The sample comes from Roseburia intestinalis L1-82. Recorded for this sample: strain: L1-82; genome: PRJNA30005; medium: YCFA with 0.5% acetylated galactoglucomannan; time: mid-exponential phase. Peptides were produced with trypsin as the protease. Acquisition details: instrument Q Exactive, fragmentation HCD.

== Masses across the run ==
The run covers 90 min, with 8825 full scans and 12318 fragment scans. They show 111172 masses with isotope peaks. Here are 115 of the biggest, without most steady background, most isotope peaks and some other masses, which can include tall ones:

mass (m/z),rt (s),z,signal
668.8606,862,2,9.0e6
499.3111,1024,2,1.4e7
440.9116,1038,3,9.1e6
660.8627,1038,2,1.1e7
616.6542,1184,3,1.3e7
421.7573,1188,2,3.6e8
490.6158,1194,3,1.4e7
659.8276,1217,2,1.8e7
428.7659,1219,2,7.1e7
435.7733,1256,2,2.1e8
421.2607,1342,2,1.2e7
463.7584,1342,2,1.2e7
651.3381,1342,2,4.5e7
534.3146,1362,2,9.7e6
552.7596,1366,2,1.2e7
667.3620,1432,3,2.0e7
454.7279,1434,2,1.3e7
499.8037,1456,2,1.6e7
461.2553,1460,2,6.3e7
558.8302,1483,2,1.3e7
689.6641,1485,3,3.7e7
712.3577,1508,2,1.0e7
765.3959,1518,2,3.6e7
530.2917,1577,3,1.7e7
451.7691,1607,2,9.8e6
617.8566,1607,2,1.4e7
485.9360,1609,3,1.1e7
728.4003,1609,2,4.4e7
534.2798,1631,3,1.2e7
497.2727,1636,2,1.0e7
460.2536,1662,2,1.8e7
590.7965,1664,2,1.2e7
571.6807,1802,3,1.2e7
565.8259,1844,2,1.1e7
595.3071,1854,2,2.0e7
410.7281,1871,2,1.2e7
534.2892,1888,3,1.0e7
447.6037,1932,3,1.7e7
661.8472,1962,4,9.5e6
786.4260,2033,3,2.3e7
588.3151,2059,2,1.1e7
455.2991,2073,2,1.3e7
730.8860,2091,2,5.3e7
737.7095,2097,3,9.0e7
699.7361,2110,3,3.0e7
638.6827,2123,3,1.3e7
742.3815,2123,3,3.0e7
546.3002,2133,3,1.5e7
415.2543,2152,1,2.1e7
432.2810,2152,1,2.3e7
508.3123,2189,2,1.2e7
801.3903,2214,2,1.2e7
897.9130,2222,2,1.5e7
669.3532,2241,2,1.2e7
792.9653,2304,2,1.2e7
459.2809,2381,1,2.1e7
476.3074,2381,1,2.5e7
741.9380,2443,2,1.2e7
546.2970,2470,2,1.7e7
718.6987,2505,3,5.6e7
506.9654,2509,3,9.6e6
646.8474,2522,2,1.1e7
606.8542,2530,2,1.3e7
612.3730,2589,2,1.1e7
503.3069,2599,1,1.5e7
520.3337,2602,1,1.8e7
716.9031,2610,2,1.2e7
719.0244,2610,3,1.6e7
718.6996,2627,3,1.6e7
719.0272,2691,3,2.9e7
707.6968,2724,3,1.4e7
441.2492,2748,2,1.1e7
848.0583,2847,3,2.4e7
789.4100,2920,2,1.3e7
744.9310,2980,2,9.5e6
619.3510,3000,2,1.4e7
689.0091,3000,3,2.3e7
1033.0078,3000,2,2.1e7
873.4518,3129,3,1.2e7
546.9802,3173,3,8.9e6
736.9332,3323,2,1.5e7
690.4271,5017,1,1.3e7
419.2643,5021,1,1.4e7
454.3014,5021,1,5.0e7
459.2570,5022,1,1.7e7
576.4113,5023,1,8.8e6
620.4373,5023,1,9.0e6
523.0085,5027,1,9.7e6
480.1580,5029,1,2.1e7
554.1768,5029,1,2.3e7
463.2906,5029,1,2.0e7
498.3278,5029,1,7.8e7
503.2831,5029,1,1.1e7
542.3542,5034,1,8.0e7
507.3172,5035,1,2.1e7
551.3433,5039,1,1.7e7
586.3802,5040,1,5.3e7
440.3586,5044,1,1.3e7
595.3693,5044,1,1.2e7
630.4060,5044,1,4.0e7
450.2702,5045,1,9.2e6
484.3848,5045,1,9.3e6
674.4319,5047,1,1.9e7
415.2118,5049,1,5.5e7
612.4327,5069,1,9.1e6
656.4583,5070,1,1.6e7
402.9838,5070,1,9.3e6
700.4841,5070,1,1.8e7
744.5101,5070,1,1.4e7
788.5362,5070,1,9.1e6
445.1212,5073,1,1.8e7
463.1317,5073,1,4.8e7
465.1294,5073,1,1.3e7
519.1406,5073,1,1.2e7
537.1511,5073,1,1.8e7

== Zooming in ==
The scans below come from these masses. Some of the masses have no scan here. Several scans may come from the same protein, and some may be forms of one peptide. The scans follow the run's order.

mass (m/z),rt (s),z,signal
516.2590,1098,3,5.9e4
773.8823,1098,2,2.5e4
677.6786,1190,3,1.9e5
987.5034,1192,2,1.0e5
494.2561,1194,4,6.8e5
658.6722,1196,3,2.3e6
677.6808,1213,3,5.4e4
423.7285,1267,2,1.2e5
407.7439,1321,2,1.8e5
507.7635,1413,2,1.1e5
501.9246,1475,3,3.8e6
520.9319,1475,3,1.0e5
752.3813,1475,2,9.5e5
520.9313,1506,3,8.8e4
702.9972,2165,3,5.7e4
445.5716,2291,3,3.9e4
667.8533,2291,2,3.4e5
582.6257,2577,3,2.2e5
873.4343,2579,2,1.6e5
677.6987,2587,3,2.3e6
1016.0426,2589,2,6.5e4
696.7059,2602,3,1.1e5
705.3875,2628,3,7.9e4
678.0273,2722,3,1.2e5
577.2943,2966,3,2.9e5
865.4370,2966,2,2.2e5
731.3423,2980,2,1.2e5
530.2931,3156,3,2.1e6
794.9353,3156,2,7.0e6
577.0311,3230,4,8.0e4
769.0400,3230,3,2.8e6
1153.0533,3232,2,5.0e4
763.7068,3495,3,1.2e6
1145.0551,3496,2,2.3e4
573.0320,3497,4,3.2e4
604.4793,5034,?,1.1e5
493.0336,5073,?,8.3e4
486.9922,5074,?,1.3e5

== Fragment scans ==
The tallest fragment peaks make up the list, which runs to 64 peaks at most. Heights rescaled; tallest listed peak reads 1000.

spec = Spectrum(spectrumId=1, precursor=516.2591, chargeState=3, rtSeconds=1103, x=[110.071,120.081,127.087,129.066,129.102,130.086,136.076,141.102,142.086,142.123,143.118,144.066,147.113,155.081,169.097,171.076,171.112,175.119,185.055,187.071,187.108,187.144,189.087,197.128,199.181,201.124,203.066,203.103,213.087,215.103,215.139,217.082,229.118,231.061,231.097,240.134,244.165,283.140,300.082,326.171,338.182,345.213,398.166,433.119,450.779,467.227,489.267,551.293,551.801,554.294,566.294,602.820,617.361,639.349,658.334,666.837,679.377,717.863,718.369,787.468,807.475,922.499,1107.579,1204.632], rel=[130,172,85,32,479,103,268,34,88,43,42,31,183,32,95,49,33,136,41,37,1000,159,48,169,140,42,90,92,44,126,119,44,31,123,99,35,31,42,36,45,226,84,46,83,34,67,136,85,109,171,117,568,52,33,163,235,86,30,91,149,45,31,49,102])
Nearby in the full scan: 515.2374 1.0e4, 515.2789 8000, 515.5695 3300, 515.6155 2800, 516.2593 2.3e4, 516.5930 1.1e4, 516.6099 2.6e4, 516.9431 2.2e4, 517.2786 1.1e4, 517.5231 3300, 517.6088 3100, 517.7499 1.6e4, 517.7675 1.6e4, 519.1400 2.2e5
Annotation:
147.11,y(1)+ +K
345.21,y(3)+ +PT
489.27,y(5)+ +GS
617.36,y(6)+ +K
787.47,y(8)+ +GL
450.78,y(9)++ +L
666.84,y(13)++
215.10,b(2)+ +DV
129.10,y(1)-H2O+
130.09,y(1)-NH3+
187.11,a(2)+
433.12,int(DDSD)
Ranking:
1) DVDDSDLGLKGSPTK (prob. 99%)

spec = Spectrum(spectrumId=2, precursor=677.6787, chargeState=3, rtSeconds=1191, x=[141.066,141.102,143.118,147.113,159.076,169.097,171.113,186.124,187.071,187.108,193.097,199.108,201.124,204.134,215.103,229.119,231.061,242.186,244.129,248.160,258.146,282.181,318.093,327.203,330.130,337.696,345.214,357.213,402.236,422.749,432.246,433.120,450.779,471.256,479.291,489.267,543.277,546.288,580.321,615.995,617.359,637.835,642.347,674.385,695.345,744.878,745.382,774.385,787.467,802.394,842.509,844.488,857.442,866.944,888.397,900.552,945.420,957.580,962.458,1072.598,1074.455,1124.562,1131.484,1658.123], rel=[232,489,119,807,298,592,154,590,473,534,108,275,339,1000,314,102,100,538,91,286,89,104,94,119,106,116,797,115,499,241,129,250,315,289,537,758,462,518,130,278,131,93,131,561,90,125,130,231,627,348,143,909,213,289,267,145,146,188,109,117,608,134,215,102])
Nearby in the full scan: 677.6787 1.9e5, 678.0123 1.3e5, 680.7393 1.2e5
Relative to scan 1, this peptide measures about 484.26 Da heavier. The peaks in common include scan 1's y(1)+, y(3)+ and y(5)+.
Annotation:
147.11,y(1)+ +K
248.16,y(2)+ +T
345.21,y(3)+ +P
432.25,y(4)+ +S
489.27,y(5)+ +G
674.39,y(6)+ +K(cam)
337.70,y(6)++
787.47,y(7)+ +L
844.49,y(8)+ +G
422.75,y(8)++
957.58,y(9)+ +L
479.29,y(9)++
1072.60,y(10)+ +D
580.32,y(11)++ +S
637.84,y(12)++ +D
695.35,y(13)++ +D
744.88,y(14)++ +V
802.39,y(15)++ +D
187.07,b(2)+ +AD
543.28,b(5)+ +LKD
642.35,b(6)+ +V
1074.46,b(10)+
327.20,y(3)-H2O+
471.26,y(5)-H2O+
857.44,y(16)-H2O++
159.08,a(2)+
143.12,int(LG-CO)
171.11,int(LG)
187.11,int(DV-CO)
199.11,int(PT)
201.12,int(DL-CO)
215.10,int(DV)
229.12,int(DL)
231.06,int(DD)
242.19,int(LK)
244.13,int(KD)
318.09,int(DDS)
330.13,int(DVD)
357.21,int(DLK)
433.12,int(DDSD)
745.38,y(14)++ iso1
Ranking:
1) ADLKDVDDSDLGLK(cam)GSPTK (prob. 60%)
2) ADLKDVDDSDLGLKGSPTK(cam) (prob. 15%)

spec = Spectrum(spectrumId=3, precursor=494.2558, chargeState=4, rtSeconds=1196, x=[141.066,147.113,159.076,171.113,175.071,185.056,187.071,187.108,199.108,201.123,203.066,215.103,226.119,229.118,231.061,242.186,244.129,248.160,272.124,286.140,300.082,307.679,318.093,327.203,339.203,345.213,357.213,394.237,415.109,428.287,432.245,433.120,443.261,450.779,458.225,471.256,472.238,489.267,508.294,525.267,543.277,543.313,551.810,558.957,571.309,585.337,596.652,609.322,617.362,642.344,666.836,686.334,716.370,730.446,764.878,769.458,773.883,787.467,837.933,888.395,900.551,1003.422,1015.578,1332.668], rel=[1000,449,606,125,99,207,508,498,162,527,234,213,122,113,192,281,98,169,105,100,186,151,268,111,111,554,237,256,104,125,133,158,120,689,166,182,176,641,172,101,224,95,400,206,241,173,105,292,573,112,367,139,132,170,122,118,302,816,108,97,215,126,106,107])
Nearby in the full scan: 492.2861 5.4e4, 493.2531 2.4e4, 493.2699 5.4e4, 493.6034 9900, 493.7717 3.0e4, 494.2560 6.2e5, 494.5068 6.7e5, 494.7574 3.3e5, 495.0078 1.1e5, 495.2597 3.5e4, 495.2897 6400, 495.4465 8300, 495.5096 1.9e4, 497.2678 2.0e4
Compared with scan 1, the neutral mass is about 427.24 Da heavier. Recurring here: that scan's y(1)+, y(3)+, y(5)+, y(6)+, y(8)+, y(9)++ and y(13)++. Shifted by that mass: scan 1's b(2)+ to 642.34 (b(6)+ here).
Annotation:
147.11,y(1)+ +K
248.16,y(2)+ +T
345.21,y(3)+ +P
432.25,y(4)+ +S
489.27,y(5)+ +G
617.36,y(6)+ +K
730.45,y(7)+ +L
787.47,y(8)+ +G
394.24,y(8)++
900.55,y(9)+ +L
450.78,y(9)++
1015.58,y(10)+ +D
508.29,y(10)++
551.81,y(11)++ +S
609.32,y(12)++ +D
1332.67,y(13)+ +D
666.84,y(13)++
716.37,y(14)++ +V
773.88,y(15)++ +D
837.93,y(16)++ +K
558.96,y(16)+++
596.65,y(17)+++ +L
187.07,b(2)+ +AD
543.28,b(5)+ +LKD
642.34,b(6)+ +V
327.20,y(3)-H2O+
471.26,y(5)-H2O+
472.24,y(5)-NH3+
357.21,y(7)-NH3++
769.46,y(8)-H2O+
764.88,y(15)-H2O++
525.27,b(5)-H2O+
159.08,a(2)+
171.11,int(LG)
175.07,int(DS-CO)
185.06,int(DS-H2O)
187.11,int(DV-CO)
199.11,int(PT)
201.12,int(DL-CO)
203.07,int(DS)
215.10,int(DV)
229.12,int(DL)
231.06,int(DD)
242.19,int(LK)
244.13,int(KD)
286.14,int(DLG)
300.08,int(DDS-H2O)
318.09,int(DDS)
433.12,int(DDSD)
458.23,int(KDVD)
Ranking:
1) ADLKDVDDSDLGLKGSPTK (prob. 99%)

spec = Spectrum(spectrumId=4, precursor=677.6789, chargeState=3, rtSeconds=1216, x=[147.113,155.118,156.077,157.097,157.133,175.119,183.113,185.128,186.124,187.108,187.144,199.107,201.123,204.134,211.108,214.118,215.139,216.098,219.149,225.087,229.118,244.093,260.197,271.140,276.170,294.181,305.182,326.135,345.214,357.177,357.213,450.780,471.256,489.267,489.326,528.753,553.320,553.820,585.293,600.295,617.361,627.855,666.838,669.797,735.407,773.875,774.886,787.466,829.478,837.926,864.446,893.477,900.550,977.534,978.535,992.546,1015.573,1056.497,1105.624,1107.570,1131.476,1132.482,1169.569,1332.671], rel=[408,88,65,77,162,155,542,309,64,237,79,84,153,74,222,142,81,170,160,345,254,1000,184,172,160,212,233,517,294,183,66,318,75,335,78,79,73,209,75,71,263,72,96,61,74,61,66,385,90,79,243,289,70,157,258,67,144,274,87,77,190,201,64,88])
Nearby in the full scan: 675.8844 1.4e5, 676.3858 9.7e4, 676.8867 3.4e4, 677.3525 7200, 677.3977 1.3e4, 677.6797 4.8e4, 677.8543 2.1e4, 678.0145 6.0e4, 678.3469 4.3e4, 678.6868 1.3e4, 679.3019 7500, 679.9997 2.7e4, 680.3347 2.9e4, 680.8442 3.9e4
Relative to scan 3, the neutral mass is about 57.02 Da heavier. Shared peaks include that scan's y(8)+, y(9)+, y(9)++, y(10)+, y(13)+, y(13)++, y(15)++ and y(16)++. Shifted by that mass: that scan's b(2)+ to 244.09, b(5)+ to 600.30.
Annotation:
147.11,y(1)+ +K
345.21,y(3)+ +PT
489.27,y(5)+ +GS
617.36,y(6)+ +K
787.47,y(8)+ +GL
900.55,y(9)+ +L
450.78,y(9)++
1015.57,y(10)+ +D
1332.67,y(13)+ +DDS
666.84,y(13)++
773.88,y(15)++ +DV
837.93,y(16)++ +K
244.09,b(2)+ +(cam)-AD
357.18,b(3)+ +L
600.30,b(5)+ +KD
1131.48,b(10)+
471.26,y(5)-H2O+
357.21,y(7)-NH3++
216.10,a(2)+
1132.48,b(10)+ iso1
Ranking:
1) (cam)-ADLKDVDDSDLGLKGSPTK (prob. 75%)

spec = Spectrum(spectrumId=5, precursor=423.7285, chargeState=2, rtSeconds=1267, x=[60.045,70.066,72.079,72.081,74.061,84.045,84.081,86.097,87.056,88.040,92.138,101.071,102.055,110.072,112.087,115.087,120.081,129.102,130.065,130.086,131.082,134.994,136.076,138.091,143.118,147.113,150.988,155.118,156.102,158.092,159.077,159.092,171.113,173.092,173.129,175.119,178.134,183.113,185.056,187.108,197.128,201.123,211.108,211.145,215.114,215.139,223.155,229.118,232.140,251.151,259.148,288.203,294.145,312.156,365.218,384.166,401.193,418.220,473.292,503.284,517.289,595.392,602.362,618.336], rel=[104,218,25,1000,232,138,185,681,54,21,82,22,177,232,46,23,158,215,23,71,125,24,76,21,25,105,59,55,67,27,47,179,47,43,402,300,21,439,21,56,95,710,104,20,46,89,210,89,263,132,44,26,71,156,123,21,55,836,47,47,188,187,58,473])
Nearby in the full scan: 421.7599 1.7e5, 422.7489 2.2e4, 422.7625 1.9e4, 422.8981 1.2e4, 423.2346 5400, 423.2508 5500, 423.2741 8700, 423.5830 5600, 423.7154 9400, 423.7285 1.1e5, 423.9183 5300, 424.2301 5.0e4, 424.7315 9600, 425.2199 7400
Annotation:
175.12,y(1)+ +R
232.14,y(2)+ +G
418.22,y(3)+ +W
517.29,y(4)+ +V
259.15,y(4)++
618.34,y(5)+ +T
229.12,b(2)+ +EV
158.09,y(1)-NH3+
215.11,y(2)-NH3+
401.19,y(3)-NH3+
211.11,b(2)-H2O+
312.16,b(3)-H2O+
102.06,a(1)+
201.12,a(2)+
72.08,V immonium
74.06,T immonium
84.05,E-H2O immonium
112.09,R-NH3 immonium
159.09,W immonium
Ranking:
1) EVTVWGR (prob. 99%)

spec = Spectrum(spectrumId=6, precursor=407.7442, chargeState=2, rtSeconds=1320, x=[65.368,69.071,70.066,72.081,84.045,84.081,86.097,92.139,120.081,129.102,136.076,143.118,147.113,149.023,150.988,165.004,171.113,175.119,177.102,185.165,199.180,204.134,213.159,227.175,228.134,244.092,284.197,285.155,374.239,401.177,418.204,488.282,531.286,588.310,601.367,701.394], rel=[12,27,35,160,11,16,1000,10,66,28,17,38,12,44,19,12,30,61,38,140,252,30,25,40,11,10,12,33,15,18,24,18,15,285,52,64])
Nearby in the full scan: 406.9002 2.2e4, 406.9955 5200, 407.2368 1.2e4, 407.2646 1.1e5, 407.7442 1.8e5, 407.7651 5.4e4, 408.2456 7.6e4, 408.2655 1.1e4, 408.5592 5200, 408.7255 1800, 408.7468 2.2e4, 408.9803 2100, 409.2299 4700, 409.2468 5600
Annotation:
175.12,y(1)+ +R
418.20,y(3)+ +NE
531.29,y(4)+ +L
588.31,y(5)+ +G
701.39,y(6)+ +L
227.18,b(2)+ +IL
284.20,b(3)+ +G
401.18,y(3)-NH3+
199.18,a(2)+
143.12,int(LG-CO)
171.11,int(LG)
228.13,int(LN)
244.09,int(NE)
285.16,int(GLN)
84.05,E-H2O immonium
86.10,L/I immonium
Ranking:
1) ILGLNER (prob. 99%)

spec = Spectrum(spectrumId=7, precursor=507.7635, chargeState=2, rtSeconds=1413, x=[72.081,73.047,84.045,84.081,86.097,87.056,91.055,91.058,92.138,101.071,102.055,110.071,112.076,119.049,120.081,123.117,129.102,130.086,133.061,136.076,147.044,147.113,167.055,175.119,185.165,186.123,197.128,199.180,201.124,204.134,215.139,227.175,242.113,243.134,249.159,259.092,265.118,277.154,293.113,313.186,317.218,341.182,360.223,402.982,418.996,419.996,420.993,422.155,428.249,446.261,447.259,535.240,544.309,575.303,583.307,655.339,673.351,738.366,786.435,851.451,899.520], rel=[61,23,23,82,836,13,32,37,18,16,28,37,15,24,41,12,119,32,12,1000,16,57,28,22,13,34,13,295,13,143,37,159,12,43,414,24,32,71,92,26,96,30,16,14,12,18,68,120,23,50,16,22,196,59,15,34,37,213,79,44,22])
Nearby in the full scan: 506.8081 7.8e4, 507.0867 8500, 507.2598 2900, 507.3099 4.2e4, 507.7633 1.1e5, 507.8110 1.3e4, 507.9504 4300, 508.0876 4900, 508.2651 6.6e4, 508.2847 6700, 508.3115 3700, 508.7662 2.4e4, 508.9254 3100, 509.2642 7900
Annotation:
147.11,y(1)+ +K
204.13,y(2)+ +G
317.22,y(3)+ +I
446.26,y(4)+ +E
575.30,y(5)+ +E
738.37,y(6)+ +Y
851.45,y(7)+ +L
277.15,b(2)+ +YL
129.10,y(1)-H2O+
130.09,y(1)-NH3+
186.12,y(2)-H2O+
428.25,y(4)-H2O+
249.16,a(2)+
215.14,int(EI-CO)
243.13,int(EI)
259.09,int(EE)
265.12,int(YE-CO)
293.11,int(YE)
422.16,int(YEE)
535.24,int(LYEE)
84.05,E-H2O immonium
84.08,K-NH3 immonium
86.10,L/I immonium
102.06,E immonium
136.08,Y immonium
Ranking:
1) YLYEEIGK (prob. 99%)
Probable second peptide in the scan: ILIEPSGVGK (2+), giving b(2)+ 227.18, y(4)+ 360.22, y(5)+ 447.26, y(6)+ 544.31, y(7)+ 673.35, y(8)+ 786.44, y(9)+ 899.52

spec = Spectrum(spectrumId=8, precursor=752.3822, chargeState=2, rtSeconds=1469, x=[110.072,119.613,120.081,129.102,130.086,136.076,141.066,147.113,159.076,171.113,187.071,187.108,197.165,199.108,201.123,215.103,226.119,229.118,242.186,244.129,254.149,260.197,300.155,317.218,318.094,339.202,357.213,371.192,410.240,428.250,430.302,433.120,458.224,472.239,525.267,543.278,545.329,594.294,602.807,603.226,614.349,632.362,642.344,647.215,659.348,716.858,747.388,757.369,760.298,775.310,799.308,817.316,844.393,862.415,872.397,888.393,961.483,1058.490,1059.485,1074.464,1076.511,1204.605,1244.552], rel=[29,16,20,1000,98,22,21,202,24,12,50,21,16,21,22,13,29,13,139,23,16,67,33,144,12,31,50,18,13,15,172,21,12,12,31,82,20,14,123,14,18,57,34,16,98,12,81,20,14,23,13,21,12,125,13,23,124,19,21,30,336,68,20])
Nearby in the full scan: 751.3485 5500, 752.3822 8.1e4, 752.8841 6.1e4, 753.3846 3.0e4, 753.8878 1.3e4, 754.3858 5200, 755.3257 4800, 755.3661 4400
Compared with scan 3, the neutral mass is about 470.24 Da lighter. The peaks in common include scan 3's b(2)+, b(5)+, b(6)+ and y(1)+. Moved by the same mass: scan 3's y(7)+ to 260.20 (y(2)+ here), y(8)+ to 317.22 (y(3)+ here), y(9)+ to 430.30 (y(4)+ here), y(10)+ to 545.33 (y(5)+ here), y(13)+ to 862.42 (y(8)+ here).
Annotation:
147.11,y(1)+ +K
260.20,y(2)+ +L
317.22,y(3)+ +G
430.30,y(4)+ +L
545.33,y(5)+ +D
632.36,y(6)+ +S
747.39,y(7)+ +D
862.42,y(8)+ +D
961.48,y(9)+ +V
1076.51,y(10)+ +D
1204.61,y(11)+ +K
602.81,y(11)++
659.35,y(12)++ +L
716.86,y(13)++ +D
187.07,b(2)+ +AD
300.16,b(3)+ +L
428.25,b(4)+ +K
543.28,b(5)+ +D
642.34,b(6)+ +V
757.37,b(7)+ +D
872.40,b(8)+ +D
1074.46,b(10)+ +SD
1244.55,b(12)+ +LG
129.10,y(1)-H2O+
130.09,y(1)-NH3+
242.19,y(2)-H2O+
614.35,y(6)-H2O+
472.24,y(9)-H2O++
1058.49,y(10)-H2O+
1059.49,y(10)-NH3+
594.29,y(11)-NH3++
410.24,b(4)-H2O+
525.27,b(5)-H2O+
159.08,a(2)+
171.11,int(LG)
187.11,int(DV-CO)
201.12,int(DL-CO)
215.10,int(DV)
229.12,int(DL)
244.13,int(KD)
318.09,int(DDS)
357.21,int(DLK)
433.12,int(DDSD)
458.22,int(KDVD)
Ranking:
1) ADLKDVDDSDLGLK (prob. 99%)

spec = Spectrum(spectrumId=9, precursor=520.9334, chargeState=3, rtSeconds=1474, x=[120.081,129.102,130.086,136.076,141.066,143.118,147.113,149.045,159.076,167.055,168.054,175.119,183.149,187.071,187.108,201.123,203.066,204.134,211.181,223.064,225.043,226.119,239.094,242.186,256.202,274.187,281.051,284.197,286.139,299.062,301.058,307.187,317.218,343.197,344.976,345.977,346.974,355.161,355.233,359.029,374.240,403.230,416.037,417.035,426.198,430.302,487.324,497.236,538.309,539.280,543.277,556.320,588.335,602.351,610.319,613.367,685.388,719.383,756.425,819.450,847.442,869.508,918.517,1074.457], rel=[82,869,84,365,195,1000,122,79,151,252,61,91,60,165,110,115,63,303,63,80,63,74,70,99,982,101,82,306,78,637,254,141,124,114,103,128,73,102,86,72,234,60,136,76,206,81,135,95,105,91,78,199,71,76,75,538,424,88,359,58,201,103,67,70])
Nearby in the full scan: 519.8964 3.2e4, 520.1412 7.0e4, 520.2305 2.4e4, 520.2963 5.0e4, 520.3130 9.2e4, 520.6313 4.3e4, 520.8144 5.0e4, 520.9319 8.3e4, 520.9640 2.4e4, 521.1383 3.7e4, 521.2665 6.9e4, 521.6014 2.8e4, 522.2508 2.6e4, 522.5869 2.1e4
Annotation: nothing assigned
Ranking: no reliable match

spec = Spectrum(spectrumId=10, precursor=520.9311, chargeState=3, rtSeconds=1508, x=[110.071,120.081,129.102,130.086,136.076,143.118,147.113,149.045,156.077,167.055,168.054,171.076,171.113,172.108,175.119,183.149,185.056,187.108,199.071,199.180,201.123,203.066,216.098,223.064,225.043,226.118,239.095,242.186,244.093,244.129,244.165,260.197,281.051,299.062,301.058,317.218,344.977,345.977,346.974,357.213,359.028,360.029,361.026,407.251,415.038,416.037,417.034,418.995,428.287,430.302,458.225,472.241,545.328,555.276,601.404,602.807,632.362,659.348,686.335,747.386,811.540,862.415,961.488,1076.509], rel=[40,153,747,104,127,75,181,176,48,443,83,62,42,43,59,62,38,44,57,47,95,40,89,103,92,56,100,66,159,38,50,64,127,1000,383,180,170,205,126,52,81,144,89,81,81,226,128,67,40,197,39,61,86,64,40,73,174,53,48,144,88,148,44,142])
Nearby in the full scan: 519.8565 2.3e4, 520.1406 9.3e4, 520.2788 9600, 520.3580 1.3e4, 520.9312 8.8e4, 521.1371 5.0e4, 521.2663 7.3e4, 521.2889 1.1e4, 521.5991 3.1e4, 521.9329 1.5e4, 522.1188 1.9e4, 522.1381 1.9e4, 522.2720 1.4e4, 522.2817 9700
Relative to scan 8, this peptide measures about 57.02 Da heavier. The peaks in common include scan 8's y(5)+, y(6)+, y(7)+, y(8)+, y(9)+, y(10)+, y(11)++ and y(12)++. Moved by the same mass: that scan's b(2)+ to 244.09.
Annotation:
147.11,y(1)+ +K
260.20,y(2)+ +L
317.22,y(3)+ +G
430.30,y(4)+ +L
545.33,y(5)+ +D
632.36,y(6)+ +S
747.39,y(7)+ +D
862.42,y(8)+ +D
961.49,y(9)+ +V
1076.51,y(10)+ +D
602.81,y(11)++ +K
659.35,y(12)++ +L
244.09,b(2)+ +(cam)-AD
129.10,y(1)-H2O+
130.09,y(1)-NH3+
242.19,y(2)-H2O+
472.24,y(9)-H2O++
216.10,a(2)+
357.21,int(DLK)
458.23,int(KDVD)
Ranking:
1) (cam)-ADLKDVDDSDLGLK (prob. 70%)

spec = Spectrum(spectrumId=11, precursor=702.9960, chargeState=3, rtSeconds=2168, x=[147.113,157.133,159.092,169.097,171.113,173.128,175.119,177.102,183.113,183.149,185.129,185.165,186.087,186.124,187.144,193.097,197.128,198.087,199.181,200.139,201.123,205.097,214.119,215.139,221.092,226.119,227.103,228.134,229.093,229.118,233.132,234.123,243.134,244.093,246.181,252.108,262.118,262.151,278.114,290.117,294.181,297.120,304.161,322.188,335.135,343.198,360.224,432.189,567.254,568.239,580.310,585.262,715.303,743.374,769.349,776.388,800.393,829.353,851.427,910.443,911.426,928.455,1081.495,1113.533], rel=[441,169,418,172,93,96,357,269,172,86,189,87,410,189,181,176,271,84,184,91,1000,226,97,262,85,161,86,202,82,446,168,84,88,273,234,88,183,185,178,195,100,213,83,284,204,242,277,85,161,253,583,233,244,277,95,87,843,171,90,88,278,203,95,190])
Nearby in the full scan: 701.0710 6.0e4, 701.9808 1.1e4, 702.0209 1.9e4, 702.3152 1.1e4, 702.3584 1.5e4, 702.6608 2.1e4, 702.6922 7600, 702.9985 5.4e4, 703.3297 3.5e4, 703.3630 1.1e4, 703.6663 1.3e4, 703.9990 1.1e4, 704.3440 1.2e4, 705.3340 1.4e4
Annotation:
147.11,y(1)+ +K
246.18,y(2)+ +V
360.22,y(3)+ +N
262.15,y(4)++ +Y
580.31,y(5)+ +G
743.37,y(6)+ +Y
800.39,y(7)+ +G
928.46,y(8)+ +Q
1113.53,y(10)+ +GQ
244.09,b(2)+ +QD
585.26,b(5)+ +LNN
343.20,y(3)-NH3+
911.43,y(8)-NH3+
567.25,b(5)-H2O+
568.24,b(5)-NH3+
715.30,b(6)-NH3+
829.35,b(8)-NH3+
262.12,int(FGG)
278.11,int(GYG)
335.14,int(GYN)
Ranking:
1) QDLNNFGGFGQQGYGYNVK with an M+1 precursor (prob. 99%)

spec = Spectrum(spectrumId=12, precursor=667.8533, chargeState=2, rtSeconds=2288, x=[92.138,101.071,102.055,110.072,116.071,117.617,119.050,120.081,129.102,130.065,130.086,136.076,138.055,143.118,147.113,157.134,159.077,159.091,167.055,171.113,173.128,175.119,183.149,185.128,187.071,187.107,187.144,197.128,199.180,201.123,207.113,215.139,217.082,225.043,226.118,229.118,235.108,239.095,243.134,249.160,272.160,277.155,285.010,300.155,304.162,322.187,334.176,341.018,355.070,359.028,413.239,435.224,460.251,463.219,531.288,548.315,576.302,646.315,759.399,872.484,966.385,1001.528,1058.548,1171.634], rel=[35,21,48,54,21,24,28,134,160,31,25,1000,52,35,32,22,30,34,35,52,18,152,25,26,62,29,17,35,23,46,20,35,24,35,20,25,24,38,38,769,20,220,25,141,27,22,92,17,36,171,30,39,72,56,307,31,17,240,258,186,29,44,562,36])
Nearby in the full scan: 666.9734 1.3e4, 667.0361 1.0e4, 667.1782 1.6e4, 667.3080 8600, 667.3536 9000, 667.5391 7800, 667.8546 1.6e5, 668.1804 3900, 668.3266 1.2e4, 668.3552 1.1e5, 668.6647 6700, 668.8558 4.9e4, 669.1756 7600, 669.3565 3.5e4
Annotation:
175.12,y(1)+ +R
304.16,y(2)+ +E
460.25,y(4)+ +GV
531.29,y(5)+ +A
646.32,y(6)+ +D
759.40,y(7)+ +L
872.48,y(8)+ +L
1001.53,y(9)+ +E
1058.55,y(10)+ +G
1171.63,y(11)+ +L
277.16,b(2)+ +YL
334.18,b(3)+ +G
463.22,b(4)+ +E
576.30,b(5)+ +L
249.16,a(2)+
435.22,a(4)+
143.12,int(LG-CO)
159.08,int(GE-CO)
171.11,int(LG)
187.07,int(GE)
201.12,int(LD-CO)
215.14,int(EL-CO)
229.12,int(LD)
243.13,int(EL)
300.16,int(LGE)
413.24,int(LGEL)
102.06,E immonium
136.08,Y immonium
Ranking:
1) YLGELLDAGVER (prob. 99%)

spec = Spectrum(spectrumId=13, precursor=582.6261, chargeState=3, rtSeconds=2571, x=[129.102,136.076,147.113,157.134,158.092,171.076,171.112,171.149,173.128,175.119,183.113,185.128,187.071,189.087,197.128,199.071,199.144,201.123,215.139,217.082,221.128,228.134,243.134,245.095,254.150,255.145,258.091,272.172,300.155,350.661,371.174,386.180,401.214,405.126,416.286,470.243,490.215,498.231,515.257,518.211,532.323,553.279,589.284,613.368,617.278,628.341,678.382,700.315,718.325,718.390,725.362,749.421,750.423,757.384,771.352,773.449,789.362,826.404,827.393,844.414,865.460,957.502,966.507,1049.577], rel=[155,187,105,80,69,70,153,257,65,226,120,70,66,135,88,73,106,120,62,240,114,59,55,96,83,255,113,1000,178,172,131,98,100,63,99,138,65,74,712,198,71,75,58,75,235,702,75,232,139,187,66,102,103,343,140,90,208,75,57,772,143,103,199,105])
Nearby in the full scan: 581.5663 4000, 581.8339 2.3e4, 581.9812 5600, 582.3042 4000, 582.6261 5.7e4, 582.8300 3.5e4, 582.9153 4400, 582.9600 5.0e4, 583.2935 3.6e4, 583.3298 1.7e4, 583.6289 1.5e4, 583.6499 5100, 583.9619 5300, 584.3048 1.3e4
Annotation:
175.12,y(1)+ +R
272.17,y(2)+ +P
401.21,y(3)+ +E
515.26,y(4)+ +N
628.34,y(5)+ +L
757.38,y(6)+ +E
844.41,y(7)+ +S
957.50,y(8)+ +L
245.10,b(2)+ +M(ox)P
405.13,b(3)+ +C(cam)
518.21,b(4)+ +L
617.28,b(5)+ +V
718.33,b(6)+ +T
789.36,b(7)+ +A
158.09,y(1)-NH3+
255.15,y(2)-NH3+
498.23,y(4)-NH3+
826.40,y(7)-H2O+
827.39,y(7)-NH3+
470.24,y(8)-H2O++
553.28,b(5)-CH4SO+
700.32,b(6)-H2O+
725.36,b(7)-CH4SO+
771.35,b(7)-H2O+
490.22,a(4)+
589.28,a(5)+
157.13,int(AL-CO)
173.13,int(VT-CO)
183.11,int(VT-H2O)
185.13,int(AL)
189.09,int(SE-CO)
199.07,int(SE-H2O)
201.12,int(VT)
215.14,int(EL-CO)
217.08,int(SE)
228.13,int(LN)
243.13,int(EL)
258.09,int(PC(cam))
371.17,int(PC(cam)L)
Ranking:
1) M(ox)PC(cam)LVTALSELNEPR (prob. 99%)
Probable second peptide in the scan: VVTFGEIMLR (2+), giving b(2)+ 199.14, y(4)+ 532.32, y(6)+ 718.39, y(7)+ 865.46, y(8)+ 966.51

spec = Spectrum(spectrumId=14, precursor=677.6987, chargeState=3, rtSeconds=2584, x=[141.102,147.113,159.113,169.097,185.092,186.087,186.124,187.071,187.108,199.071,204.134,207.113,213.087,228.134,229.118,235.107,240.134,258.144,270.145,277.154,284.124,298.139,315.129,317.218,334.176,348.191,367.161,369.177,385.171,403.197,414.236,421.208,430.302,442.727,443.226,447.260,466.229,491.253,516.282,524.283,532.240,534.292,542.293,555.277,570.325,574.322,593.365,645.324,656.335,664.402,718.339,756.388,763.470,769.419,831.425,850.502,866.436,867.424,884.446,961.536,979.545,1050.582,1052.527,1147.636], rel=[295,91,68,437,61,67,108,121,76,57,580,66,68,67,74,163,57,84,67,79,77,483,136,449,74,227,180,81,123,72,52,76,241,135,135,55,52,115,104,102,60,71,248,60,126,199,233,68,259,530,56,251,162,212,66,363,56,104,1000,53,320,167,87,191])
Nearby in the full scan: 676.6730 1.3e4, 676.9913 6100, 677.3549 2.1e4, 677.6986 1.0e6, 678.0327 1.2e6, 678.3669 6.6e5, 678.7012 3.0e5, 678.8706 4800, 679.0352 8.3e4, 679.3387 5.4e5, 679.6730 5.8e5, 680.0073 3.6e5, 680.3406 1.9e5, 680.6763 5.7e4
Annotation:
147.11,y(1)+ +K
204.13,y(2)+ +G
317.22,y(3)+ +I
159.11,y(3)++
430.30,y(4)+ +L
593.37,y(5)+ +Y
664.40,y(6)+ +A
763.47,y(7)+ +V
850.50,y(8)+ +S
979.55,y(9)+ +E
1050.58,y(10)+ +A
1147.64,y(11)+ +P
574.32,y(11)++
186.09,b(3)+ +GAG
315.13,b(4)+ +E
443.23,b(5)+ +K
542.29,b(6)+ +V
656.34,b(7)+ +N
769.42,b(8)+ +L
884.45,b(9)+ +D
442.73,b(9)++
491.25,b(10)++ +P
1052.53,b(11)+ +A
186.12,y(2)-H2O+
187.11,y(2)-NH3+
961.54,y(9)-H2O+
524.28,b(6)-H2O+
866.44,b(9)-H2O+
867.42,b(9)-NH3+
141.10,int(PA-CO)
169.10,int(PA)
185.09,int(DP-CO)
187.07,int(GE)
207.11,int(AY-CO)
213.09,int(DP)
228.13,int(NL)
229.12,int(LD)
235.11,int(AY)
240.13,int(EK-H2O)
258.14,int(EK)
277.15,int(YL)
284.12,int(DPA)
298.14,int(PAE)
334.18,int(VAY)
348.19,int(AYL)
385.17,int(PAES)
414.24,int(GEKV)
421.21,int(SVAY)
447.26,int(VAYL)
555.28,int(PAESVA)
Ranking:
1) GAGEKVNLDPAESVAYLIGK (prob. 99%)

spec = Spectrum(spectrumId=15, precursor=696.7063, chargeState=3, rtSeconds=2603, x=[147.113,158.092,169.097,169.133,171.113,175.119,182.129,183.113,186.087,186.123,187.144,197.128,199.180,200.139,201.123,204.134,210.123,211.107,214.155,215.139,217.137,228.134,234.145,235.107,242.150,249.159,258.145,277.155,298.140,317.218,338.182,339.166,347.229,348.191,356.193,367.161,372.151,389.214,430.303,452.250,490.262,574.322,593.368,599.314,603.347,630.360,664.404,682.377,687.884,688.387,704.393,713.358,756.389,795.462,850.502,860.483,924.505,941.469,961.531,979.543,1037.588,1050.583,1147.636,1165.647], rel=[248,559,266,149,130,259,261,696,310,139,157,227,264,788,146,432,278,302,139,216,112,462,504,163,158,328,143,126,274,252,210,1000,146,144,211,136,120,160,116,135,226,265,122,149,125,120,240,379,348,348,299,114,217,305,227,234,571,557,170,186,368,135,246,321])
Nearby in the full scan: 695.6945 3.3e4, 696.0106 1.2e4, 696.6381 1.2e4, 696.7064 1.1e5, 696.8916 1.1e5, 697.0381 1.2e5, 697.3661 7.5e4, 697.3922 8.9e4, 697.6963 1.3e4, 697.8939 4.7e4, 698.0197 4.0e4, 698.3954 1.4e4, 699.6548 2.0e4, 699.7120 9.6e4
Compared with scan 14, the neutral mass is about 57.02 Da heavier. Recurring here: that scan's y(4)+, y(5)+, y(6)+, y(8)+, y(9)+, y(10)+, y(11)+ and y(11)++. Shifted by that mass: scan 14's b(4)+ to 372.15, b(6)+ to 599.31, b(7)+ to 713.36, b(9)+ to 941.47.
Annotation:
147.11,y(1)+ +K
204.13,y(2)+ +G
317.22,y(3)+ +I
430.30,y(4)+ +L
593.37,y(5)+ +Y
664.40,y(6)+ +A
850.50,y(8)+ +SV
979.54,y(9)+ +E
1050.58,y(10)+ +A
1147.64,y(11)+ +P
574.32,y(11)++
186.09,b(2)+ +(cam)-GA
372.15,b(4)+ +GE
599.31,b(6)+ +KV
713.36,b(7)+ +N
941.47,b(9)+ +LD
186.12,y(2)-H2O+
961.53,y(9)-H2O+
158.09,a(2)+
258.15,int(SVA)
298.14,int(PAE)
348.19,int(AYL)
Ranking:
1) (cam)-GAGEKVNLDPAESVAYLIGK (prob. 70%)

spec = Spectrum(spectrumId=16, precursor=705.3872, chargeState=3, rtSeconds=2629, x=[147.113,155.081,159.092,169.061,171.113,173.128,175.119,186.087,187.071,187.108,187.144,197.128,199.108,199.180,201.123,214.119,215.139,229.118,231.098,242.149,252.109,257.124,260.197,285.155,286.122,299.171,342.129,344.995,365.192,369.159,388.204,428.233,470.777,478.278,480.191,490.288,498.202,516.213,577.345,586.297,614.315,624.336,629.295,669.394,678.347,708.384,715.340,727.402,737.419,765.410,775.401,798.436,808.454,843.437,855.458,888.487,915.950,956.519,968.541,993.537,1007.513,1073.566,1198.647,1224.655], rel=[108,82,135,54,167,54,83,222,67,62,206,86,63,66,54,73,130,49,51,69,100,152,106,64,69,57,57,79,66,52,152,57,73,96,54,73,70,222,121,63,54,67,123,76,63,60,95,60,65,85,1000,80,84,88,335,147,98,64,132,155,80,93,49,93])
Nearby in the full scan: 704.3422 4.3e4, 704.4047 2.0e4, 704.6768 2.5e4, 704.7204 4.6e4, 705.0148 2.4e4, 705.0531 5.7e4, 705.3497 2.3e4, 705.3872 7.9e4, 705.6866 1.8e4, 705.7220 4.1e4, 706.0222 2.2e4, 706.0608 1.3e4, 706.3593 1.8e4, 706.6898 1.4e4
Annotation:
147.11,y(1)+ +K
624.34,y(5)+
737.42,y(6)+ +L
808.45,y(7)+ +A
993.54,y(9)+ +GQ
252.11,b(2)+ +HN
365.19,b(3)+ +I
478.28,b(4)+ +I
577.35,b(5)+ +V
708.38,b(6)+ +M
765.41,b(7)+ +G
1007.51,b(10)+ +AGN
Ranking:
1) HNIIVMGAGNLGQALTNYVK with an M+1 precursor (prob. 99%)

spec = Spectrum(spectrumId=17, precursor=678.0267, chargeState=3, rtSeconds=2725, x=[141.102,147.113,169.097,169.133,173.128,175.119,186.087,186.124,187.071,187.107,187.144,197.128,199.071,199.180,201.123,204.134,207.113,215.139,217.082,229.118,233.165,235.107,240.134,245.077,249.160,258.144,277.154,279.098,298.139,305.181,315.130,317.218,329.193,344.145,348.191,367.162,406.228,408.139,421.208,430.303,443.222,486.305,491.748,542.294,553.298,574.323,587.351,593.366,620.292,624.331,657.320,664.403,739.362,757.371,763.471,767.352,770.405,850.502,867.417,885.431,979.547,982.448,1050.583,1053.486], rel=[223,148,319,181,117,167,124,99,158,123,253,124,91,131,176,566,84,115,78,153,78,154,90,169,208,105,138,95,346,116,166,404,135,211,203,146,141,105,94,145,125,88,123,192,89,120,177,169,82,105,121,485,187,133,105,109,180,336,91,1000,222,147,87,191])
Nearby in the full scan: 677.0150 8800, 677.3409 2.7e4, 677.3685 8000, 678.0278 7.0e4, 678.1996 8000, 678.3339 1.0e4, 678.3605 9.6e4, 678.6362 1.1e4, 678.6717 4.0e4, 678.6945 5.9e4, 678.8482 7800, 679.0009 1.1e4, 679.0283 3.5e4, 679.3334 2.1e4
Compared with scan 14, the neutral mass is about 0.98 Da heavier. Shared peaks include that scan's y(4)+, y(5)+, y(6)+, y(7)+, y(8)+, y(9)+, y(10)+ and y(11)++. Moved by the same mass, divided by the ion's charge: scan 14's b(7)+ to 657.32, b(8)+ to 770.41, b(9)+ to 885.43, b(10)++ to 491.75.
Annotation:
147.11,y(1)+ +K
204.13,y(2)+ +G
317.22,y(3)+ +I
430.30,y(4)+ +L
593.37,y(5)+ +Y
664.40,y(6)+ +A
763.47,y(7)+ +V
850.50,y(8)+ +S
979.55,y(9)+ +E
1050.58,y(10)+ +A
574.32,y(11)++ +P
186.09,b(3)+ +GAG
315.13,b(4)+ +E
443.22,b(5)+ +K
542.29,b(6)+ +V
657.32,b(7)+ +N(deam)
770.41,b(8)+ +L
885.43,b(9)+ +D
491.75,b(10)++ +P
186.12,y(2)-H2O+
187.11,y(2)-NH3+
867.42,b(9)-H2O+
141.10,int(PA-CO)
169.10,int(PA)
187.07,int(GE)
199.07,int(ES-H2O)
201.12,int(N(deam)L-CO)
207.11,int(AY-CO)
217.08,int(ES)
229.12,int(N(deam)L)
235.11,int(AY)
240.13,int(EK-H2O)
249.16,int(YL-CO)
258.14,int(EK)
277.15,int(YL)
298.14,int(PAE)
344.15,int(N(deam)LD)
348.19,int(AYL)
421.21,int(SVAY)
Ranking:
1) GAGEKVN(deam)LDPAESVAYLIGK (prob. 98%)

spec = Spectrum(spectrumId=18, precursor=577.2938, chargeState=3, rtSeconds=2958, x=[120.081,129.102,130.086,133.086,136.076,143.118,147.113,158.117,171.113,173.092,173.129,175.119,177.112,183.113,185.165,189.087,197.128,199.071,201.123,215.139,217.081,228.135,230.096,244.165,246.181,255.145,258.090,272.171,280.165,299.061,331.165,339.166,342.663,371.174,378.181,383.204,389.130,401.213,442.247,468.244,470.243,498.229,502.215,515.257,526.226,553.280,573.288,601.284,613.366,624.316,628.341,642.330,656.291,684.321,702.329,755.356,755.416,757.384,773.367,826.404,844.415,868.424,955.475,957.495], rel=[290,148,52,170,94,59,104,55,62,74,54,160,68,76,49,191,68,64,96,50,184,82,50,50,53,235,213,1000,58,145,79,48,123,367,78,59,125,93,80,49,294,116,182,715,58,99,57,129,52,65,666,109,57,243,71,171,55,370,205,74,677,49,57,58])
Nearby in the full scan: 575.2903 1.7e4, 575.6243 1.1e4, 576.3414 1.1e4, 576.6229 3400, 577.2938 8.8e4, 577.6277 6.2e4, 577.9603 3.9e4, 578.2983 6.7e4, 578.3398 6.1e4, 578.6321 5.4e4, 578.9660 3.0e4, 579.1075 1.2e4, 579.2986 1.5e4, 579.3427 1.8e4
Against scan 13, this peptide measures about 16.00 Da lighter. The peaks in common include scan 13's y(1)+, y(2)+, y(3)+, y(4)+, y(5)+, y(6)+, y(7)+ and y(8)+. Shifted by that mass: scan 13's b(3)+ to 389.13, b(4)+ to 502.22, b(5)+ to 601.28, b(6)+ to 702.33, b(7)+ to 773.37.
Annotation:
175.12,y(1)+ +R
272.17,y(2)+ +P
401.21,y(3)+ +E
515.26,y(4)+ +N
628.34,y(5)+ +L
757.38,y(6)+ +E
844.42,y(7)+ +S
957.50,y(8)+ +L
389.13,b(3)+ +MPC(cam)
502.22,b(4)+ +L
601.28,b(5)+ +V
702.33,b(6)+ +T
773.37,b(7)+ +A
255.15,y(2)-NH3+
383.20,y(3)-H2O+
498.23,y(4)-NH3+
826.40,y(7)-H2O+
684.32,b(6)-H2O+
755.36,b(7)-H2O+
955.48,b(9)-H2O+
573.29,a(5)+
173.09,int(TA)
173.13,int(VT-CO)
183.11,int(VT-H2O)
189.09,int(SE-CO)
199.07,int(SE-H2O)
201.12,int(VT)
217.08,int(SE)
228.14,int(LN)
230.10,int(PC(cam)-CO)
258.09,int(PC(cam))
371.17,int(PC(cam)L)
470.24,int(PC(cam)LV)
642.33,int(PC(cam)LVTA)
Ranking:
1) MPC(cam)LVTALSELNEPR (prob. 99%)

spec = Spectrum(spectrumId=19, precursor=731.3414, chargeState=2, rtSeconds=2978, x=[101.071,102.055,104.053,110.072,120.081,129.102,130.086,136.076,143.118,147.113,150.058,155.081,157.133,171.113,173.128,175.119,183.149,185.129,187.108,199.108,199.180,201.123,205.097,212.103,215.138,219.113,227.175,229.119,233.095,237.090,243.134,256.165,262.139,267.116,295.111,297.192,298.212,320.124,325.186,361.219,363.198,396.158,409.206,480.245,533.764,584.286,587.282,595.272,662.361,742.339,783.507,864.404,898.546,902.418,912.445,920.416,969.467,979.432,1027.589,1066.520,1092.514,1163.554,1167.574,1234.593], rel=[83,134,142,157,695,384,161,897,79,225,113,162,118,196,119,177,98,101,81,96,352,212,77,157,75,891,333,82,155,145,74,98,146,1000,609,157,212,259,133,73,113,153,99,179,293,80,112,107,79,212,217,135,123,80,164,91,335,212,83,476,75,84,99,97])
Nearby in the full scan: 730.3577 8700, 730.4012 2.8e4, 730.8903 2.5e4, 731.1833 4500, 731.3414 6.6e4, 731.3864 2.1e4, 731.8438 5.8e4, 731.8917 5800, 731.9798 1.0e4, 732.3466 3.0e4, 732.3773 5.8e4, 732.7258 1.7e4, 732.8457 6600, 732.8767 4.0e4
Annotation:
147.11,y(1)+ +K
262.14,y(2)+ +D
409.21,y(3)+ +F
480.25,y(4)+ +A
595.27,y(5)+ +D
742.34,y(6)+ +F
912.45,y(8)+ +GI
969.47,y(9)+ +G
1066.52,y(10)+ +P
533.76,y(10)++
1167.57,y(11)+ +T
584.29,y(11)++
295.11,b(2)+ +YM
396.16,b(3)+ +T
129.10,y(1)-H2O+
130.09,y(1)-NH3+
267.12,a(2)+
143.12,int(GI-CO)
155.08,int(PG)
171.11,int(GI)
199.11,int(TP)
212.10,int(PGG)
219.11,int(AF)
233.10,int(MT)
325.19,int(PGGI)
587.28,int(PGGIFD)
104.05,M immonium
120.08,F immonium
136.08,Y immonium
Ranking:
1) YMTPGGIFDAFDK (prob. 99%)

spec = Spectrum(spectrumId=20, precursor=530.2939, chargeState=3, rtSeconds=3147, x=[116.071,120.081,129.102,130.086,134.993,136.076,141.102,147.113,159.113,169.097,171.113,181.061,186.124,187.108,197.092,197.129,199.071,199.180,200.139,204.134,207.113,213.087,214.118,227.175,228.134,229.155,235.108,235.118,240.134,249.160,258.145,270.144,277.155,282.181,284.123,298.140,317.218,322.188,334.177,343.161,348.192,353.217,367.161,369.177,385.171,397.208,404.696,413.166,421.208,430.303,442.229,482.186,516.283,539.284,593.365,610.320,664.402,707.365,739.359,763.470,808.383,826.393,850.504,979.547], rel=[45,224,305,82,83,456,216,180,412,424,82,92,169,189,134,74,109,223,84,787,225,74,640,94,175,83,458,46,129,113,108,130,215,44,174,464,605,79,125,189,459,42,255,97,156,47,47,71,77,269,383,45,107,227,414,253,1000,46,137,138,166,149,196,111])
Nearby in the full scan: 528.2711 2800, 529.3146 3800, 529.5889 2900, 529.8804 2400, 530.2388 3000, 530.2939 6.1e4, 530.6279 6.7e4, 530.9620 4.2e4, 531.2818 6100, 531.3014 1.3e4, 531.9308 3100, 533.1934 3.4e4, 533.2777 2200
Relative to scan 14, this peptide measures about 442.21 Da lighter. The peaks in common include scan 14's y(3)+, y(3)++, y(4)+, y(5)+, y(6)+, y(7)+, y(8)+ and y(9)+. Moved by the same mass: scan 14's b(7)+ to 214.12 (b(2)+ here), b(9)+ to 442.23 (b(4)+ here), b(11)+ to 610.32 (b(6)+ here).
Annotation:
147.11,y(1)+ +K
204.13,y(2)+ +G
317.22,y(3)+ +I
159.11,y(3)++
430.30,y(4)+ +L
593.37,y(5)+ +Y
664.40,y(6)+ +A
763.47,y(7)+ +V
850.50,y(8)+ +S
979.55,y(9)+ +E
214.12,b(2)+ +VN
442.23,b(4)+ +LD
539.28,b(5)+ +P
610.32,b(6)+ +A
739.36,b(7)+ +E
826.39,b(8)+ +S
129.10,y(1)-H2O+
130.09,y(1)-NH3+
187.11,y(2)-NH3+
197.09,b(2)-NH3+
808.38,b(8)-H2O+
186.12,a(2)+
141.10,int(PA-CO)
169.10,int(PA)
171.11,int(VA)
199.18,int(LI-CO)
200.14,int(NL-CO)
207.11,int(AY-CO)
213.09,int(DP)
227.18,int(LI)
228.13,int(NL)
235.11,int(AY)
240.13,int(SVA-H2O)
249.16,int(YL-CO)
258.15,int(SVA)
277.16,int(YL)
284.12,int(DPA)
298.14,int(PAE)
334.18,int(VAY)
343.16,int(NLD)
348.19,int(AYL)
385.17,int(PAES)
397.21,int(LDPA)
413.17,int(DPAE)
421.21,int(SVAY)
136.08,Y immonium
Ranking:
1) VNLDPAESVAYLIGK (prob. 99%)

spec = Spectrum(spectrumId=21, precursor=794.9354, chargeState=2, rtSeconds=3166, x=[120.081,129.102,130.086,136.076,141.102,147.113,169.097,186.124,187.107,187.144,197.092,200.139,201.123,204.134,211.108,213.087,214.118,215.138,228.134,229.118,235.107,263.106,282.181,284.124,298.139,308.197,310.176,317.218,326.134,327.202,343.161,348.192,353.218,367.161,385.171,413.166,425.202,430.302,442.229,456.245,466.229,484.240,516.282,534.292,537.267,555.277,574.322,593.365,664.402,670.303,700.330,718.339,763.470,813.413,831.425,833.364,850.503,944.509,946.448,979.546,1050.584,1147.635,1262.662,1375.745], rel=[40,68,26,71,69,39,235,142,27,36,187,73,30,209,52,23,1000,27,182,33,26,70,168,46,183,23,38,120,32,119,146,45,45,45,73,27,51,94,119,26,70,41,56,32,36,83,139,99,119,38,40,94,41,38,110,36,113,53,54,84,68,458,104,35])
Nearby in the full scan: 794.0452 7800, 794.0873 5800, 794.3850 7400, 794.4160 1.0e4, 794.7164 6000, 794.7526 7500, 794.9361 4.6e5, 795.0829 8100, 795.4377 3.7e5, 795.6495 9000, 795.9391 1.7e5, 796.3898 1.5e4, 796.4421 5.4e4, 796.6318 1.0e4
The same neutral mass as scan 20, at another charge and at about the same time. Recurring here: scan 20's y(2)+, y(3)+, y(4)+, y(5)+, y(6)+, y(7)+, y(8)+ and y(9)+.
Annotation:
147.11,y(1)+ +K
204.13,y(2)+ +G
317.22,y(3)+ +I
430.30,y(4)+ +L
593.37,y(5)+ +Y
664.40,y(6)+ +A
763.47,y(7)+ +V
850.50,y(8)+ +S
979.55,y(9)+ +E
1050.58,y(10)+ +A
1147.64,y(11)+ +P
574.32,y(11)++
1262.66,y(12)+ +D
1375.75,y(13)+ +L
214.12,b(2)+ +VN
327.20,b(3)+ +L
442.23,b(4)+ +D
129.10,y(1)-H2O+
130.09,y(1)-NH3+
187.11,y(2)-NH3+
197.09,b(2)-NH3+
310.18,b(3)-NH3+
425.20,b(4)-NH3+
186.12,a(2)+
141.10,int(PA-CO)
169.10,int(PA)
200.14,int(NL-CO)
201.12,int(LD-CO)
213.09,int(DP)
228.13,int(NL)
229.12,int(LD)
235.11,int(AY)
284.12,int(DPA)
298.14,int(PAE)
343.16,int(NLD)
348.19,int(AYL)
385.17,int(PAES)
413.17,int(DPAE)
484.24,int(PAESV)
555.28,int(PAESVA)
136.08,Y immonium
Ranking:
1) VNLDPAESVAYLIGK (prob. 99%)

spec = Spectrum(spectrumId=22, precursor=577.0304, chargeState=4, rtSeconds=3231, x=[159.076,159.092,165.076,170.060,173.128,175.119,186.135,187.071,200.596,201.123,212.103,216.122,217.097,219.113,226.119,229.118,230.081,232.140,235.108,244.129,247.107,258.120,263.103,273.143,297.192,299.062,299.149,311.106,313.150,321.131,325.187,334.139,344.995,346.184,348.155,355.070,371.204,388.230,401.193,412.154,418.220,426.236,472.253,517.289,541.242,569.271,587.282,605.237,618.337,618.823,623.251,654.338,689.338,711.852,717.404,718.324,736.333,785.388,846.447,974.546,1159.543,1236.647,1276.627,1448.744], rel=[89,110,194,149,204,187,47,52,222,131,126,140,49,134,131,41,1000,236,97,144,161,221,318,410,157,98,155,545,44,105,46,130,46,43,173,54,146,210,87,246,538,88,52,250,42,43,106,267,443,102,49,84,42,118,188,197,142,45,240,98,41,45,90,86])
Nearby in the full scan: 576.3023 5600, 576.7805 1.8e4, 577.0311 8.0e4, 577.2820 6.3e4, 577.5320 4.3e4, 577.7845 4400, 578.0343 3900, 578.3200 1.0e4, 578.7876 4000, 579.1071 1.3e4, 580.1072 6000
Relative to scan 5, the neutral mass is about 1458.65 Da heavier. The peaks in common include that scan's y(1)+, y(2)+, y(3)+, y(4)+ and y(5)+.
Annotation:
175.12,y(1)+ +R
232.14,y(2)+ +G
418.22,y(3)+ +W
517.29,y(4)+ +V
618.34,y(5)+ +T
717.40,y(6)+ +V
846.45,y(7)+ +E
974.55,y(8)+ +K
1236.65,y(10)+ +FD
618.82,y(10)++
654.34,y(11)++ +A
711.85,y(12)++ +D
785.39,y(13)++ +F
311.11,b(2)+ +YM(ox)
412.15,b(3)+ +T
623.25,b(6)+ +PGG
736.33,b(7)+ +I
401.19,y(3)-NH3+
247.11,b(2)-CH4SO+
348.16,b(3)-CH4SO+
605.24,b(6)-H2O+
718.32,b(7)-H2O+
159.08,int(DA-CO)
173.13,int(VT-CO)
187.07,int(DA)
201.12,int(VT)
212.10,int(PGG)
219.11,int(AF)
229.12,int(EV)
235.11,int(FD-CO)
244.13,int(DK)
263.10,int(FD)
313.15,int(TPGG)
325.19,int(PGGI)
334.14,int(FDA)
472.25,int(PGGIF)
587.28,int(PGGIFD)
159.09,W immonium
Ranking:
1) YM(ox)TPGGIFDAFDKEVTVWGR (prob. 99%)

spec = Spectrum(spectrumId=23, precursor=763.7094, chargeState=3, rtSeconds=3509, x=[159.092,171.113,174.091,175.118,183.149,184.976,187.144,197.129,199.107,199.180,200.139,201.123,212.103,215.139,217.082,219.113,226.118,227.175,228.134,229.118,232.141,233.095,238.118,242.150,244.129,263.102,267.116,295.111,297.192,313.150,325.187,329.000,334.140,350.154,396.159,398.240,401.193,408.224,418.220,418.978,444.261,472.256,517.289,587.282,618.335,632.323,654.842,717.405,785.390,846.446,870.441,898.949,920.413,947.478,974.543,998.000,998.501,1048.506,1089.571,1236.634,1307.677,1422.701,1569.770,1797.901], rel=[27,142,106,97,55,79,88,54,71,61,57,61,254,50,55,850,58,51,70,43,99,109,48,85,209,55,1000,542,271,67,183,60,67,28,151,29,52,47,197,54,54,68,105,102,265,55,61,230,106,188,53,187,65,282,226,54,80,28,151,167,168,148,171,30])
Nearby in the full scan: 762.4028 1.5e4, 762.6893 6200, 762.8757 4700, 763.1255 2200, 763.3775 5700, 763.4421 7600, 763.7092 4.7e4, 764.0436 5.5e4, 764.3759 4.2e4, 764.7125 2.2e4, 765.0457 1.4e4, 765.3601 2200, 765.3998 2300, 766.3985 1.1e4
Relative to scan 22, the neutral mass is about 15.99 Da lighter. The peaks in common include that scan's y(3)+, y(4)+, y(5)+, y(6)+, y(7)+, y(8)+, y(10)+ and y(13)++. Shifted by that mass: scan 22's b(2)+ to 295.11, b(3)+ to 396.16.
Annotation:
175.12,y(1)+ +R
232.14,y(2)+ +G
418.22,y(3)+ +W
517.29,y(4)+ +V
618.34,y(5)+ +T
717.41,y(6)+ +V
846.45,y(7)+ +E
974.54,y(8)+ +K
1089.57,y(9)+ +D
1236.63,y(10)+ +F
1307.68,y(11)+ +A
1422.70,y(12)+ +D
1569.77,y(13)+ +F
785.39,y(13)++
870.44,y(15)++ +GI
898.95,y(16)++ +G
947.48,y(17)++ +P
998.00,y(18)++ +T
295.11,b(2)+ +YM
396.16,b(3)+ +T
401.19,y(3)-NH3+
267.12,a(2)+
171.11,int(GI)
199.11,int(TP)
201.12,int(VT)
212.10,int(PGG)
219.11,int(AF)
228.13,int(GGI)
229.12,int(EV)
233.10,int(MT)
244.13,int(DK)
263.10,int(FD)
313.15,int(TPGG)
325.19,int(PGGI)
334.14,int(FDA)
472.26,int(PGGIF)
587.28,int(PGGIFD)
159.09,W immonium
998.50,y(18)++ iso1
Ranking:
1) YMTPGGIFDAFDKEVTVWGR (prob. 99%)

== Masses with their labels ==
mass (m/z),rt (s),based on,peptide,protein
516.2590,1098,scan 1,DVDDSDLGLKGSPTK,carD
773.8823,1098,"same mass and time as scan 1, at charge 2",DVDDSDLGLKGSPTK,carD
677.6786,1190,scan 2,ADLKDVDDSDLGLK(cam)GSPTK (uncertain),"carD, if the peptide is right"
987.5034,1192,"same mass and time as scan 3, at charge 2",ADLKDVDDSDLGLKGSPTK,carD
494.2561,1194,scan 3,ADLKDVDDSDLGLKGSPTK,carD
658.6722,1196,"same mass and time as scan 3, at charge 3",ADLKDVDDSDLGLKGSPTK,carD
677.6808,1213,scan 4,(cam)-ADLKDVDDSDLGLKGSPTK (uncertain),"carD, if the peptide is right"
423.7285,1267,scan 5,EVTVWGR,carD
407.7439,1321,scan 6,ILGLNER,rex
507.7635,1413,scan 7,YLYEEIGK,rex
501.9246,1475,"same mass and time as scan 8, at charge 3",ADLKDVDDSDLGLK,carD
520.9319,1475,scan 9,unknown,-
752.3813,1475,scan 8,ADLKDVDDSDLGLK,carD
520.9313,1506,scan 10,(cam)-ADLKDVDDSDLGLK (uncertain),"carD, if the peptide is right"
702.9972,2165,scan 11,QDLNNFGGFGQQGYGYNVK with an M+1 precursor,rex
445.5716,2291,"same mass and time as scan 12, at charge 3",YLGELLDAGVER,rex
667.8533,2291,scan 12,YLGELLDAGVER,rex
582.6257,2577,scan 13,M(ox)PC(cam)LVTALSELNEPR,carD
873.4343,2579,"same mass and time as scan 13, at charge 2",M(ox)PC(cam)LVTALSELNEPR,carD
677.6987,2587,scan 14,GAGEKVNLDPAESVAYLIGK,carD
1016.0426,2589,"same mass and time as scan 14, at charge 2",GAGEKVNLDPAESVAYLIGK,carD
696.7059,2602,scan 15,(cam)-GAGEKVNLDPAESVAYLIGK (uncertain),"carD, if the peptide is right"
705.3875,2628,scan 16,HNIIVMGAGNLGQALTNYVK with an M+1 precursor,rex
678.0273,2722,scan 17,GAGEKVN(deam)LDPAESVAYLIGK,carD
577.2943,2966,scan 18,MPC(cam)LVTALSELNEPR,carD
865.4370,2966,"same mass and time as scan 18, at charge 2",MPC(cam)LVTALSELNEPR,carD
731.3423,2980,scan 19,YMTPGGIFDAFDK,carD
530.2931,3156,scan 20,VNLDPAESVAYLIGK,carD
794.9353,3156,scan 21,VNLDPAESVAYLIGK,carD
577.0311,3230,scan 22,YM(ox)TPGGIFDAFDKEVTVWGR,carD
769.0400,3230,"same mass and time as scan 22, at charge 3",YM(ox)TPGGIFDAFDKEVTVWGR,carD
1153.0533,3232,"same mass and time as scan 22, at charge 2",YM(ox)TPGGIFDAFDKEVTVWGR,carD
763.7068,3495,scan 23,YMTPGGIFDAFDKEVTVWGR,carD
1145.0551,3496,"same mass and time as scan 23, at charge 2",YMTPGGIFDAFDKEVTVWGR,carD
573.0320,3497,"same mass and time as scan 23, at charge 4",YMTPGGIFDAFDKEVTVWGR,carD
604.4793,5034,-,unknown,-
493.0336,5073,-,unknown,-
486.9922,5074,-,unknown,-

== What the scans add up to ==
- Scans 1, 3, 5, 8, 13, 14, 17, 18, 19, 20, 21, 22 and 23: 9 peptides of Electron transfer flavoprotein small subunit (carD, C7G574). These scans cover residues 170-223 and 234-253 of its 260 residues. Scans 2, 4, 10 and 15 may belong here too.
- Scans 6, 7, 11, 12 and 16: 5 peptides of Redox-sensing transcriptional repressor Rex (rex, C7GH79). These scans cover residues 24-35 and 54-107 of its 221 residues.